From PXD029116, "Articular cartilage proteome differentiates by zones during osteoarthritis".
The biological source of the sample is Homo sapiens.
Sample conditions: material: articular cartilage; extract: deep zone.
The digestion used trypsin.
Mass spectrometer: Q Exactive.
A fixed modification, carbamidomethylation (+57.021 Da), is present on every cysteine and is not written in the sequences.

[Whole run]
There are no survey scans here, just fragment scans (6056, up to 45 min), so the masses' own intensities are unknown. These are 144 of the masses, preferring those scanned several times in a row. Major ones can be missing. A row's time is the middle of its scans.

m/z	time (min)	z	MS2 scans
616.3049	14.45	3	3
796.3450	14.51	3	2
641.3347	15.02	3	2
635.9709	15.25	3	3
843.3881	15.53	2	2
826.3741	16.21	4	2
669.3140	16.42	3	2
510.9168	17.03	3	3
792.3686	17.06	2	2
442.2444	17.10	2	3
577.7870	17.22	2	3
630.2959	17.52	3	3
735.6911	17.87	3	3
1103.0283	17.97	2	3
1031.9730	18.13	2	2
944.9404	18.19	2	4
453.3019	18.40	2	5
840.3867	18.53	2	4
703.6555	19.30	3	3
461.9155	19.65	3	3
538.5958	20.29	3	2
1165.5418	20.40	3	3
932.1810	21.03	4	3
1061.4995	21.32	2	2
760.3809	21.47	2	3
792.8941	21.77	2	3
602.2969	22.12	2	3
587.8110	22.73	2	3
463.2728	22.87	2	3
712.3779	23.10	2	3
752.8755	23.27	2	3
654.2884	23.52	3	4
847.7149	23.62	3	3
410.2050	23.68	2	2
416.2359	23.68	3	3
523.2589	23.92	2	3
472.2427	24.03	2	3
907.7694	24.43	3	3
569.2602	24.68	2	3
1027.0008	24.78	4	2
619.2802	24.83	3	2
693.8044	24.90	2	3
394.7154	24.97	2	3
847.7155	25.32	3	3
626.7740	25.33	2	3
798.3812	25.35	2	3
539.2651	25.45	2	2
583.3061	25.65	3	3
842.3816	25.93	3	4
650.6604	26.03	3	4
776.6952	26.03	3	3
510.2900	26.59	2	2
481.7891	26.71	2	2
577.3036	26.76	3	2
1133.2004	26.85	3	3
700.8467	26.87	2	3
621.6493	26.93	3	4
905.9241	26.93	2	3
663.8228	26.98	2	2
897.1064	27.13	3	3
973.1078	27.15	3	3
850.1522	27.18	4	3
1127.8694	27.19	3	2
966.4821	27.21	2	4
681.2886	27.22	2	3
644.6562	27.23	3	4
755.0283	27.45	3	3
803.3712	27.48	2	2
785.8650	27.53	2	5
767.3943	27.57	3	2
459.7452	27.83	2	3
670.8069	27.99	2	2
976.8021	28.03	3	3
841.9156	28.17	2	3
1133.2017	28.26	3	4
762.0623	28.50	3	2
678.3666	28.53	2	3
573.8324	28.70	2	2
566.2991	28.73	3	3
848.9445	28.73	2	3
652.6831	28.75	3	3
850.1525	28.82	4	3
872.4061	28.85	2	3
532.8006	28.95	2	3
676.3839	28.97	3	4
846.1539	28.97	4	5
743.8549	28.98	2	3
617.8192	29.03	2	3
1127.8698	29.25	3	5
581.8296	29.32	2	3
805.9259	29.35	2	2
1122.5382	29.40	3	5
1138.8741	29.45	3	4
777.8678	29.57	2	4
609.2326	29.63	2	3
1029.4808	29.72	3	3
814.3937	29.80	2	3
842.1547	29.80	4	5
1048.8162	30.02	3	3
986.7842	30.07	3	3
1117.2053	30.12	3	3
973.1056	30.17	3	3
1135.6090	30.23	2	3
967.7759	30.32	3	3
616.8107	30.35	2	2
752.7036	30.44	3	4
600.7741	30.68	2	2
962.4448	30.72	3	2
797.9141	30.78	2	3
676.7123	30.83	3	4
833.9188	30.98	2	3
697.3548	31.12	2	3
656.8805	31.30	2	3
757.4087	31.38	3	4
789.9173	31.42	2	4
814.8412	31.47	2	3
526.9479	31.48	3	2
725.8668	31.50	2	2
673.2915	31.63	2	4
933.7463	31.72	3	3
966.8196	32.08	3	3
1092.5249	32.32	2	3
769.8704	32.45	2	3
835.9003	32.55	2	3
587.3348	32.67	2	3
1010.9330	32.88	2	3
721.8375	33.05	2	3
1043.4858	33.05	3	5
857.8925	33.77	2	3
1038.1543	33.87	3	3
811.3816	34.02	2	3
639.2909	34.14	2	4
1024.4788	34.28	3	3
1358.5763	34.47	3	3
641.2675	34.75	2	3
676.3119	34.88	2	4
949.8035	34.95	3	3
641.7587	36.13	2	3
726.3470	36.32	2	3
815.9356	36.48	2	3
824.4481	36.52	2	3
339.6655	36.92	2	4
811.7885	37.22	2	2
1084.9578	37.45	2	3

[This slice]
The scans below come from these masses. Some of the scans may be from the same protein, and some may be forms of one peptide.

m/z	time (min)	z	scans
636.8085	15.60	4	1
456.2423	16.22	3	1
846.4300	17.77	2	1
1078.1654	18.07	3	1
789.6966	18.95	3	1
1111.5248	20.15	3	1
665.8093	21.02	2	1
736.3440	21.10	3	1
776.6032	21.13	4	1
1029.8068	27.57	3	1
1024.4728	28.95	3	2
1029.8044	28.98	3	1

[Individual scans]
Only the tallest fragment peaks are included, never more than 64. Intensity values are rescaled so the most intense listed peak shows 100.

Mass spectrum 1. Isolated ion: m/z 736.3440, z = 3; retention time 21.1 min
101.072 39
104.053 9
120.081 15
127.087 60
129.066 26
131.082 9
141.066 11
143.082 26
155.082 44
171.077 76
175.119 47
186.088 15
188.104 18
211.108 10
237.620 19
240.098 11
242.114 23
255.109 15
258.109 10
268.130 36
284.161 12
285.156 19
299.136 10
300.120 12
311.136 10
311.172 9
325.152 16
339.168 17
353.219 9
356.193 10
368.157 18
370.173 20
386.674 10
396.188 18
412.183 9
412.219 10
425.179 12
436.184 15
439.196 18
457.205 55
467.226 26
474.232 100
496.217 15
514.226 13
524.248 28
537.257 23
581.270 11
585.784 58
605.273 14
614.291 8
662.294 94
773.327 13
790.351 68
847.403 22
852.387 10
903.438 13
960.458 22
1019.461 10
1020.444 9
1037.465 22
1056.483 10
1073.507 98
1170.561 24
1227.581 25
Match: GASGP[Oxidation]AGPP[Oxidation]GAQGPP[Oxidation]GLQGMP[Oxidation]GER (likely, 70%); else none of these (unlikely, 30%)
Source protein: Collagen alpha-1(II) chain (COL2A1, P02458), if the peptide is right
Marked peaks:
  101.072 a2+
  104.053 immonium M
  127.087 internal GP-CO
  129.066 b2+
  143.082 internal GP[Oxidation]-CO
  155.082 internal GP
  171.077 internal GP[Oxidation]
  175.119 y1+
  186.088 internal QG
  188.104 a3+
  211.108 internal PP[Oxidation]
  237.620 y4++
  240.098 internal SGP[Oxidation]-H2O
  242.114 internal GP[Oxidation]A
  255.109 b4-H2O+
  258.109 internal SGP[Oxidation]
  268.130 internal GPP[Oxidation]
  284.161 internal P[Oxidation]GL
  299.136 internal GP[Oxidation]AG
  300.120 internal P[Oxidation]GE
  325.152 internal GPP[Oxidation]G
  339.168 internal P[Oxidation]AGP
  356.193 internal GLQG
  368.157 b5-H2O+
  370.173 internal P[Oxidation]GAQ
  386.674 y7-H2O++
  396.188 internal QGPP[Oxidation]
  412.219 internal P[Oxidation]GLQ
  439.196 b6-H2O+
  457.205 b6+
  467.226 internal PP[Oxidation]GAQ
  474.232 y4+
  496.217 b7-H2O+
  514.226 b7+
  524.248 internal PP[Oxidation]GAQG
  537.257 y10++
  585.784 y11++
  605.273 y5+
  614.291 y12++
  662.294 y6+
  773.327 y7-NH3+
  790.351 y7+
  847.403 y17++
  852.387 b11+
  903.438 y8+
  960.458 y9+
  1019.461 b13-H2O+
  1020.444 b13-NH3+
  1037.465 b13+
  1056.483 y10-NH3+
  1073.507 y10+
  1170.561 y11+
  1227.581 y12+

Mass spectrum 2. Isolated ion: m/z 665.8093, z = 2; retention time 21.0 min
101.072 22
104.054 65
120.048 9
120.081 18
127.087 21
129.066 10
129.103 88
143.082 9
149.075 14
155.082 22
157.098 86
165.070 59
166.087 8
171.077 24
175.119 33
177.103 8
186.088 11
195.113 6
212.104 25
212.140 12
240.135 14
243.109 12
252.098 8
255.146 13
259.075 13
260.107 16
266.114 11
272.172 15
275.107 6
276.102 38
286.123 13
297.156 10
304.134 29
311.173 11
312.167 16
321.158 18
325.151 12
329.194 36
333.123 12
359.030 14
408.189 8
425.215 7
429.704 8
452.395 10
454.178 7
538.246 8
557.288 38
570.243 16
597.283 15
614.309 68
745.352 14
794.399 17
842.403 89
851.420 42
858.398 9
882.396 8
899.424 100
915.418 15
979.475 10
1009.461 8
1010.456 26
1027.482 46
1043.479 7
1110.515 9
Match: GVM[Oxidation]QGPMGPMGPR (confident, 99%)
Source protein: Collagen alpha-1(II) chain (COL2A1, P02458)
Marked peaks:
  101.072 immonium Q
  104.054 immonium M
  127.087 internal GP-CO
  129.103 a2+
  155.082 internal GP
  157.098 b2+
  175.119 y1+
  186.088 internal QG
  240.135 b3-CH4SO+
  255.146 y2-NH3+
  272.172 y2+
  276.102 internal M[Oxidation]Q
  286.123 b3-H2O+
  304.134 b3+
  312.167 y3-NH3+
  329.194 y3+
  333.123 internal M[Oxidation]QG
  425.215 b5-CH4SO+
  557.288 y5+
  597.283 y6-NH3+
  614.309 y6+
  745.352 y7+
  842.403 y8+
  882.396 y9-NH3+
  899.424 y9+
  1010.456 y10-NH3+
  1027.482 y10+
  1110.515 y11-CH4SO+

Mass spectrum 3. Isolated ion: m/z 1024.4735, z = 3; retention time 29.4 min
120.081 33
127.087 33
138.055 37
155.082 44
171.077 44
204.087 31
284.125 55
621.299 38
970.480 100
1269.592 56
Match: GPP[Oxidation]GPAGAPGPQGFQGNP[Oxidation]GEP[Oxidation]GEPGVSGPM[Oxidation]GPR (unlikely, 15%); else GPP[Oxidation]GPAGAP[Oxidation]GPQGFQGNPGEP[Oxidation]GEPGVSGPM[Oxidation]GPR (unlikely, 15%); else none of these (likely, 70%)
Source protein: Collagen alpha-1(II) chain (COL2A1, P02458), if the peptide is right
Marked peaks for the first candidate:
  120.081 immonium F
  127.087 a2+
  155.082 b2+
  171.077 internal P[Oxidation]G
  284.125 internal GEP
  621.299 b8+
  970.480 y10+
  1269.592 y13+

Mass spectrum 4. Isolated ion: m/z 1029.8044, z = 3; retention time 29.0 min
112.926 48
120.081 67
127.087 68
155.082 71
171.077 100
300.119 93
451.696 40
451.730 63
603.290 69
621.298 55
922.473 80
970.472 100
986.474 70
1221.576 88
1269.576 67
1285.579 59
Match: unknown

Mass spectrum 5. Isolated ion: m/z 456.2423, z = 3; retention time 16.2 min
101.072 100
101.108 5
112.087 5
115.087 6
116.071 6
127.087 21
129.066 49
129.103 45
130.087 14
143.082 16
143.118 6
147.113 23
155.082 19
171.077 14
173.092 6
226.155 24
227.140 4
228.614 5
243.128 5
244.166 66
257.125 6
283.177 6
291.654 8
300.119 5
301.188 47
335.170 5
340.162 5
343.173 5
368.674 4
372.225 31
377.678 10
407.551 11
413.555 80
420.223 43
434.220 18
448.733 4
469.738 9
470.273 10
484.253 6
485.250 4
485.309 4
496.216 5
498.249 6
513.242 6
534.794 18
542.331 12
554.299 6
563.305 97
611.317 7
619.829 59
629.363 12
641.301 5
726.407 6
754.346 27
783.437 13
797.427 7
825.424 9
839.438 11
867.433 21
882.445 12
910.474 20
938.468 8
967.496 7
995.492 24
Match: GAP[Oxidation]GERGPSGLAGPK (probable, 90%)
Source protein: Collagen alpha-1(II) chain (COL2A1, P02458)
Marked peaks:
  101.072 a2+
  101.108 immonium K
  112.087 immonium R-NH3
  127.087 internal GP-CO
  129.066 b2+
  129.103 y1-H2O+
  130.087 y1-NH3+
  143.082 internal P[Oxidation]G-CO
  147.113 y1+
  155.082 internal GP
  171.077 internal P[Oxidation]G
  226.155 y2-H2O+
  227.140 y2-NH3+
  244.166 y2+
  283.177 y3-H2O+
  300.119 internal P[Oxidation]GE
  301.188 y3+
  343.173 internal GER
  372.225 y4+
  413.555 y13+++
  470.273 y10++
  485.309 y5+
  498.249 b11++
  513.242 internal P[Oxidation]GERG
  534.794 y11++
  542.331 y6+
  554.299 y12-H2O++
  563.305 y12++
  611.317 y13-NH3++
  619.829 y13++
  629.363 y7+
  641.301 b7+
  783.437 y9+
  967.496 a11+
  995.492 b11+

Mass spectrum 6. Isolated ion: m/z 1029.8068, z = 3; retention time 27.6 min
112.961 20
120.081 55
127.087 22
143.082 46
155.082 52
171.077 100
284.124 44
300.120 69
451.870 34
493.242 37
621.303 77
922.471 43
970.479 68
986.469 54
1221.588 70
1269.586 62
Match: GPPGP[Oxidation]AGAP[Oxidation]GPQGFQGNP[Oxidation]GEP[Oxidation]GEPGVSGPM[Oxidation]GPR (unlikely, 10%); else GPPGP[Oxidation]AGAP[Oxidation]GP[Oxidation]QGFQGNPGEP[Oxidation]GEP[Oxidation]GVSGPMGPR (unlikely, 10%); else GPP[Oxidation]GPAGAP[Oxidation]GP[Oxidation]QGFQGNPGEP[Oxidation]GEPGVSGPM[Oxidation]GPR (unlikely, 10%); else none of these (likely, 70%)
Source protein: Collagen alpha-1(II) chain (COL2A1, P02458), if the peptide is right
Marked peaks for the first candidate:
  120.081 immonium F
  127.087 a2+
  143.082 internal GP[Oxidation]-CO
  155.082 b2+
  171.077 internal GP[Oxidation]
  284.124 internal GEP
  300.120 internal P[Oxidation]GE
  493.242 b6+
  621.303 b8+
  970.479 y10+
  1269.586 y13+

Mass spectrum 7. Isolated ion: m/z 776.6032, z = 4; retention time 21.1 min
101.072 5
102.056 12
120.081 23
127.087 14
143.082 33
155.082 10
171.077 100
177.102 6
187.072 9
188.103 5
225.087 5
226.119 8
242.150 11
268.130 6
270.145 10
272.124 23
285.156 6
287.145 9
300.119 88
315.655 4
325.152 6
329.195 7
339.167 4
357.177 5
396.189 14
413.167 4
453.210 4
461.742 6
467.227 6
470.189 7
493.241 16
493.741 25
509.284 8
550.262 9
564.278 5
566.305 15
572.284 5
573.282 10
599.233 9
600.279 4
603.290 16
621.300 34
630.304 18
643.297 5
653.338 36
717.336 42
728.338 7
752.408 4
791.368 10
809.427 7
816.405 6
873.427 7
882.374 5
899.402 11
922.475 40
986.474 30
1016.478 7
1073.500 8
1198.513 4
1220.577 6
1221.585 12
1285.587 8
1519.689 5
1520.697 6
Match: GPP[Oxidation]GPAGAP[Oxidation]GPQGFQGNP[Oxidation]GEP[Oxidation]GEP[Oxidation]GVSGP[Oxidation]MGPR (possible, 60%); else GP[Oxidation]PGPAGAP[Oxidation]GPQGFQGNP[Oxidation]GEP[Oxidation]GEP[Oxidation]GVSGPM[Oxidation]GPR (unlikely, 10%); else GP[Oxidation]PGPAGAP[Oxidation]GPQGFQGNP[Oxidation]GEP[Oxidation]GEP[Oxidation]GVSGP[Oxidation]MGPR (unlikely, 5%); else none of these (unlikely, 25%)
Source protein: Collagen alpha-1(II) chain (COL2A1, P02458), if the peptide is right
Marked peaks for the first candidate:
  101.072 immonium Q
  102.056 immonium E
  120.081 immonium F
  127.087 a2+
  155.082 b2+
  226.119 internal GPA
  268.130 b3+
  270.145 internal P[Oxidation]GV
  287.145 y5++
  300.119 internal P[Oxidation]GE
  315.655 y6++
  325.152 b4+
  329.195 y3+
  339.167 internal P[Oxidation]GPA
  357.177 internal P[Oxidation]GVS
  396.189 internal P[Oxidation]GPQ
  413.167 internal P[Oxidation]GEP[Oxidation]
  453.210 internal P[Oxidation]GPQG
  467.227 internal P[Oxidation]GPAGA
  470.189 internal P[Oxidation]GEP[Oxidation]G
  493.241 b6+
  493.741 y10++
  550.262 b7+
  573.282 y5+
  599.233 internal P[Oxidation]GEP[Oxidation]GE
  600.279 internal P[Oxidation]GPQGF
  603.290 b8-H2O+
  621.300 b8+
  630.304 y6+
  643.297 y13++
  717.336 y7+
  791.368 b10+
  816.405 y8+
  873.427 y9+
  986.474 y10+
  1016.478 b12+
  1073.500 b13+
  1220.577 b14+
  1285.587 y13+
  1519.689 b17+
  1520.697 b17+ isotope

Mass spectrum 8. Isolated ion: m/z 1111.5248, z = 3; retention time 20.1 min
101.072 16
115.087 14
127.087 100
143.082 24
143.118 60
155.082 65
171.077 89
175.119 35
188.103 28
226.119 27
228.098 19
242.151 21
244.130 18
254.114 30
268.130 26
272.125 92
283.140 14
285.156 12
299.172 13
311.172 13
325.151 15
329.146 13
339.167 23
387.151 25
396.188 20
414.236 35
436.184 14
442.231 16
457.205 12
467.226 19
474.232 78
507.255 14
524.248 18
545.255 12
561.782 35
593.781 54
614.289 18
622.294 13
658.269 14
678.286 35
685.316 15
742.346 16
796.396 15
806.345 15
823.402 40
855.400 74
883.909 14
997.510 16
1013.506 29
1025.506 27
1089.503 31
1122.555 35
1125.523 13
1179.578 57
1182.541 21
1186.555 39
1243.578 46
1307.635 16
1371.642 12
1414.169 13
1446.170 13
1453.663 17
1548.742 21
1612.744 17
Match: GLP[Oxidation]GTP[Oxidation]GTDGPKGASGP[Oxidation]AGPP[Oxidation]GAQGPP[Oxidation]GLQGM[Oxidation]P[Oxidation]GER (unlikely, 25%); else GLP[Oxidation]GTP[Oxidation]GTDGP[Oxidation]KGASGPAGPP[Oxidation]GAQGPP[Oxidation]GLQGM[Oxidation]P[Oxidation]GER (unlikely, 10%); else none of these (likely, 65%)
Source protein: Collagen alpha-1(II) chain (COL2A1, P02458), if the peptide is right
Marked peaks for the first candidate:
  101.072 immonium Q
  143.118 a2+
  175.119 y1+
  226.119 internal AGP
  254.114 internal P[Oxidation]GT-H2O
  268.130 internal GPP[Oxidation]
  272.125 internal P[Oxidation]GT
  283.140 internal QGP
  299.172 internal GLQ
  325.151 internal GPP[Oxidation]G
  329.146 internal GTP[Oxidation]G
  339.167 internal P[Oxidation]AGP
  387.151 internal P[Oxidation]GTD
  396.188 internal QGPP[Oxidation]
  414.236 a5+
  442.231 b5+
  457.205 y4-NH3+
  467.226 internal PP[Oxidation]GAQ
  474.232 y4+
  524.248 internal PP[Oxidation]GAQG
  545.255 y10++
  561.782 y11-CH4SO++
  593.781 y11++
  614.289 y6-CH4SO+
  622.294 y12++
  678.286 y6+
  742.346 y7-CH4SO+
  806.345 y7+
  823.402 y17-CH4SO++
  855.400 y17++
  883.909 y18++
  1025.506 y10-CH4SO+
  1089.503 y10+
  1122.555 y11-CH4SO+
  1179.578 y12-CH4SO+
  1186.555 y11+
  1243.578 y12+
  1307.635 b15-H2O+
  1371.642 y13+
  1414.169 y31-CH4SO++
  1446.170 y31++
  1548.742 b18-H2O+
  1612.744 y16+

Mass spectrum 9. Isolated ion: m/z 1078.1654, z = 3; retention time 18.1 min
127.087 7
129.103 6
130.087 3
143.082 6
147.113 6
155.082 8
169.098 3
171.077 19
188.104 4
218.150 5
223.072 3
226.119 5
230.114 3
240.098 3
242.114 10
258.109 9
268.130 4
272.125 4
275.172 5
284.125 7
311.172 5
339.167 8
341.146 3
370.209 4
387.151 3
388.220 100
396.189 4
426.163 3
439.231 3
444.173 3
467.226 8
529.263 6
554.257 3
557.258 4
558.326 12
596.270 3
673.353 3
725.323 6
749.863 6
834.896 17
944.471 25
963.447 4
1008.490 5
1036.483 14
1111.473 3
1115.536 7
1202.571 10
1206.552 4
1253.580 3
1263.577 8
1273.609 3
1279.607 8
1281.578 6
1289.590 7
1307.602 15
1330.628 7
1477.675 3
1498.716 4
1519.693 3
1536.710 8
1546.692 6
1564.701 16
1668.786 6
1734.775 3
Match: GPEGAQGPRGEP[Oxidation]GTP[Oxidation]GSP[Oxidation]GPAGASGNP[Oxidation]GTDGIP[Oxidation]GAK (likely, 75%); else none of these (unlikely, 25%)
Source protein: Collagen alpha-1(II) chain (COL2A1, P02458), if the peptide is right
Marked peaks:
  127.087 a2+
  129.103 y1-H2O+
  130.087 y1-NH3+
  143.082 internal P[Oxidation]G-CO
  147.113 y1+
  155.082 b2+
  169.098 internal PA
  171.077 internal P[Oxidation]G
  218.150 y2+
  226.119 internal GPA
  240.098 internal EGA-H2O
  242.114 internal P[Oxidation]GA
  258.109 internal EGA
  268.130 internal P[Oxidation]GP
  272.125 internal P[Oxidation]GT
  275.172 y3+
  284.125 b3+
  339.167 internal P[Oxidation]GPA
  341.146 b4+
  370.209 y4-H2O+
  387.151 internal P[Oxidation]GTD
  388.220 y4+
  396.189 internal P[Oxidation]GPAG
  444.173 internal P[Oxidation]GTDG
  467.226 internal P[Oxidation]GPAGA
  557.258 internal P[Oxidation]GTDGI
  558.326 y6+
  673.353 y7+
  749.863 y17++
  834.896 y19++
  944.471 y10+
  963.447 y22++
  1008.490 a11+
  1036.483 b11+
  1115.536 y12+
  1202.571 y13+
  1206.552 b13+
  1273.609 y14+
  1279.607 a14+
  1289.590 b14-H2O+
  1307.602 b14+
  1330.628 y15+
  1477.675 b16+
  1498.716 y17+
  1536.710 a17+
  1546.692 b17-H2O+
  1564.701 b17+
  1668.786 y19+
  1734.775 b19+

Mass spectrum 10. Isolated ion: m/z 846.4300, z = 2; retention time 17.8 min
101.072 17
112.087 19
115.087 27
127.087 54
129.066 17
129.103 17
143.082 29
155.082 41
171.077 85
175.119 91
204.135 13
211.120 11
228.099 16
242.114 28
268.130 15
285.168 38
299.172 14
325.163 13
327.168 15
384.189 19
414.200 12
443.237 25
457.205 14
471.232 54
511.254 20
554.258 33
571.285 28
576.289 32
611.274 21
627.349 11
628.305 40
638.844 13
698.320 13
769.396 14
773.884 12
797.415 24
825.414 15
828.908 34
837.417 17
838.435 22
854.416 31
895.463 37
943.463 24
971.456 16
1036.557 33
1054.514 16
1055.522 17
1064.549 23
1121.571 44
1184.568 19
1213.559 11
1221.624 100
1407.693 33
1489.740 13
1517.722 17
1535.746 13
Match: GARGEP[Oxidation]GGVGPIGPP[Oxidation]GER (likely, 75%); else none of these (unlikely, 25%)
Source protein: Collagen alpha-1(II) chain (COL2A1, P02458), if the peptide is right
Marked peaks:
  101.072 a2+
  112.087 immonium R-NH3
  127.087 internal GP-CO
  129.066 b2+
  143.082 internal P[Oxidation]G-CO
  155.082 internal GP
  171.077 internal P[Oxidation]G
  175.119 y1+
  228.099 internal P[Oxidation]GG
  268.130 internal GPP[Oxidation]
  285.168 b3+
  325.163 b4-NH3+
  327.168 internal P[Oxidation]GGV
  384.189 internal P[Oxidation]GGVG
  443.237 a5+
  457.205 y4-NH3+
  471.232 b5+
  554.258 y5-NH3+
  571.285 y5+
  611.274 y6-NH3+
  628.305 y6+
  698.320 b8+
  773.884 y16-NH3++
  837.417 precursor-H2O++
  838.435 y8+
  854.416 b10+
  895.463 y9+
  1036.557 a12+
  1064.549 b12+
  1121.571 b13+
  1221.624 y13+
  1407.693 y15+
  1489.740 a17+
  1517.722 b17+

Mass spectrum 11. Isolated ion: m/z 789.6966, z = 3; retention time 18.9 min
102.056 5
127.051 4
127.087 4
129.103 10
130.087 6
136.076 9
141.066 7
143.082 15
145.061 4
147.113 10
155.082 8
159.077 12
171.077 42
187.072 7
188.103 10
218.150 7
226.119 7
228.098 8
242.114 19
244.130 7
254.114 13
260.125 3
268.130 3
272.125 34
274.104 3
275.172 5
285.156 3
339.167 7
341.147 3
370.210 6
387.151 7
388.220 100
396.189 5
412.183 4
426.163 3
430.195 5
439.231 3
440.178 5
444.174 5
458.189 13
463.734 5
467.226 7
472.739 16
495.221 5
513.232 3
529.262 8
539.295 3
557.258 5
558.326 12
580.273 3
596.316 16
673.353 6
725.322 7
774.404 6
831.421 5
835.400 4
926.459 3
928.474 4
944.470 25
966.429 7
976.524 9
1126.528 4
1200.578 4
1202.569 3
Match: GEP[Oxidation]GTPGSP[Oxidation]GPAGASGNP[Oxidation]GTDGIP[Oxidation]GAK (unlikely, 35%); else GEP[Oxidation]GTP[Oxidation]GSPGPAGASGNP[Oxidation]GTDGIP[Oxidation]GAK (unlikely, 35%); else none of these (unlikely, 30%)
Source protein: Collagen alpha-1(II) chain (COL2A1, P02458), if the peptide is right
Marked peaks for the first candidate:
  102.056 immonium E
  127.051 internal GS-H2O
  127.087 internal PG-CO
  129.103 y1-H2O+
  130.087 y1-NH3+
  143.082 internal P[Oxidation]G-CO
  145.061 internal GS
  147.113 y1+
  155.082 internal PG
  159.077 a2+
  171.077 internal P[Oxidation]G
  187.072 b2+
  218.150 y2+
  226.119 internal GPA
  228.098 internal NP[Oxidation]
  242.114 internal PGS
  268.130 internal P[Oxidation]GP
  272.125 a3+
  274.104 internal GTD
  275.172 y3+
  339.167 internal P[Oxidation]GPA
  370.210 y4-H2O+
  387.151 internal P[Oxidation]GTD
  388.220 y4+
  396.189 internal P[Oxidation]GPAG
  412.183 internal PGSP[Oxidation]G
  430.195 a5+
  440.178 b5-H2O+
  444.174 internal P[Oxidation]GTDG
  458.189 b5+
  463.734 y10-H2O++
  467.226 internal P[Oxidation]GPAGA
  472.739 y10++
  513.232 internal P[Oxidation]GTPGS
  557.258 internal P[Oxidation]GTDGI
  558.326 y6+
  673.353 y7+
  774.404 y8+
  831.421 y9+
  926.459 y10-H2O+
  944.470 y10+
  1202.569 y13+

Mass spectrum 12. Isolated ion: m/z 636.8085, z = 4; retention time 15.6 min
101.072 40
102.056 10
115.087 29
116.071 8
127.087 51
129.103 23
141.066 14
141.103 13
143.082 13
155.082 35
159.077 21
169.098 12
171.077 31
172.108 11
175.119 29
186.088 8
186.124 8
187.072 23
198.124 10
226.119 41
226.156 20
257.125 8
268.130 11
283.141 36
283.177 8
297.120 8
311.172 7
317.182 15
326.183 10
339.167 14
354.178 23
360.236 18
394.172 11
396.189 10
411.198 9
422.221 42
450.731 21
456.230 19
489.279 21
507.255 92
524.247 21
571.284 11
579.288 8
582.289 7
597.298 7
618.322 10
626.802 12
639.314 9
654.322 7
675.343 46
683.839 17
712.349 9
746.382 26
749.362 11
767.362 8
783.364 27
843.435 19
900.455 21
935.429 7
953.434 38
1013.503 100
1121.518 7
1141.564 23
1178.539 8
Match: GEQGPKGEP[Oxidation]GPAGPQGAP[Oxidation]GPAGEEGKR (likely, 75%); else none of these (unlikely, 25%)
Source protein: Collagen alpha-1(II) chain (COL2A1, P02458), if the peptide is right
Marked peaks:
  101.072 immonium Q
  102.056 immonium E
  127.087 internal GP-CO
  141.103 internal PA-CO
  143.082 internal P[Oxidation]G-CO
  155.082 internal GP
  159.077 a2+
  169.098 internal PA
  171.077 internal P[Oxidation]G
  172.108 y3-NH3++
  175.119 y1+
  186.088 internal QG
  186.124 internal KG
  187.072 b2+
  198.124 internal PQ-CO
  226.119 internal PQ
  226.156 internal PK
  257.125 internal QGA
  268.130 internal P[Oxidation]GP
  283.141 internal QGP
  283.177 internal GPK
  297.120 b3-H2O+
  339.167 internal P[Oxidation]GPA
  354.178 internal AGPQ
  360.236 y3+
  396.189 internal P[Oxidation]GPAG
  422.221 y8++
  450.731 y9++
  456.230 y14+++
  489.279 y4+
  507.255 y10++
  524.247 internal PQGAP[Oxidation]G
  571.284 y12++
  579.288 b6-H2O+
  582.289 internal PKGEP[Oxidation]G
  597.298 b6+
  618.322 y5+
  626.802 y13-NH3++
  654.322 b7+
  675.343 y6+
  683.839 y14++
  712.349 y15++
  746.382 y7+
  783.364 b8+
  843.435 y8+
  900.455 y9+
  953.434 b10+
  1013.503 y10+
  1121.518 b12+
  1141.564 y12+
  1178.539 b13+

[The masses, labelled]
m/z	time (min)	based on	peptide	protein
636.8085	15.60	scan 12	GEQGPKGEP[Oxidation]GPAGPQGAP[Oxidation]GPAGEEGKR (uncertain)	COL2A1, if the peptide is right
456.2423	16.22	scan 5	GAP[Oxidation]GERGPSGLAGPK	COL2A1
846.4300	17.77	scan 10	GARGEP[Oxidation]GGVGPIGPP[Oxidation]GER (uncertain)	COL2A1, if the peptide is right
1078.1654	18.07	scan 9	GPEGAQGPRGEP[Oxidation]GTP[Oxidation]GSP[Oxidation]GPAGASGNP[Oxidation]GTDGIP[Oxidation]GAK (uncertain)	COL2A1, if the peptide is right
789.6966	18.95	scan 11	GEP[Oxidation]GTPGSP[Oxidation]GPAGASGNP[Oxidation]GTDGIP[Oxidation]GAK (only a guess)	COL2A1, if the peptide is right
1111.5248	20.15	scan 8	GLP[Oxidation]GTP[Oxidation]GTDGPKGASGP[Oxidation]AGPP[Oxidation]GAQGPP[Oxidation]GLQGM[Oxidation]P[Oxidation]GER (only a guess)	COL2A1, if the peptide is right
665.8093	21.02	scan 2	GVM[Oxidation]QGPMGPMGPR	COL2A1
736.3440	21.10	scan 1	GASGP[Oxidation]AGPP[Oxidation]GAQGPP[Oxidation]GLQGMP[Oxidation]GER (uncertain)	COL2A1, if the peptide is right
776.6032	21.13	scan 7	GPP[Oxidation]GPAGAP[Oxidation]GPQGFQGNP[Oxidation]GEP[Oxidation]GEP[Oxidation]GVSGP[Oxidation]MGPR (uncertain)	COL2A1, if the peptide is right
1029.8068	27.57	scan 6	GPPGP[Oxidation]AGAP[Oxidation]GPQGFQGNP[Oxidation]GEP[Oxidation]GEPGVSGPM[Oxidation]GPR (only a guess)	COL2A1, if the peptide is right
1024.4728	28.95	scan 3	GPP[Oxidation]GPAGAPGPQGFQGNP[Oxidation]GEP[Oxidation]GEPGVSGPM[Oxidation]GPR (only a guess)	COL2A1, if the peptide is right
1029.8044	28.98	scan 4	unknown	-

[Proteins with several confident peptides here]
- Scans 2 and 5: 2 peptides of Collagen alpha-1(II) chain (COL2A1, P02458). These scans cover residues 197-209 and 528-542 of its 1487 residues. Scans 1, 3, 6, 7, 8, 9, 10, 11 and 12 may belong here too.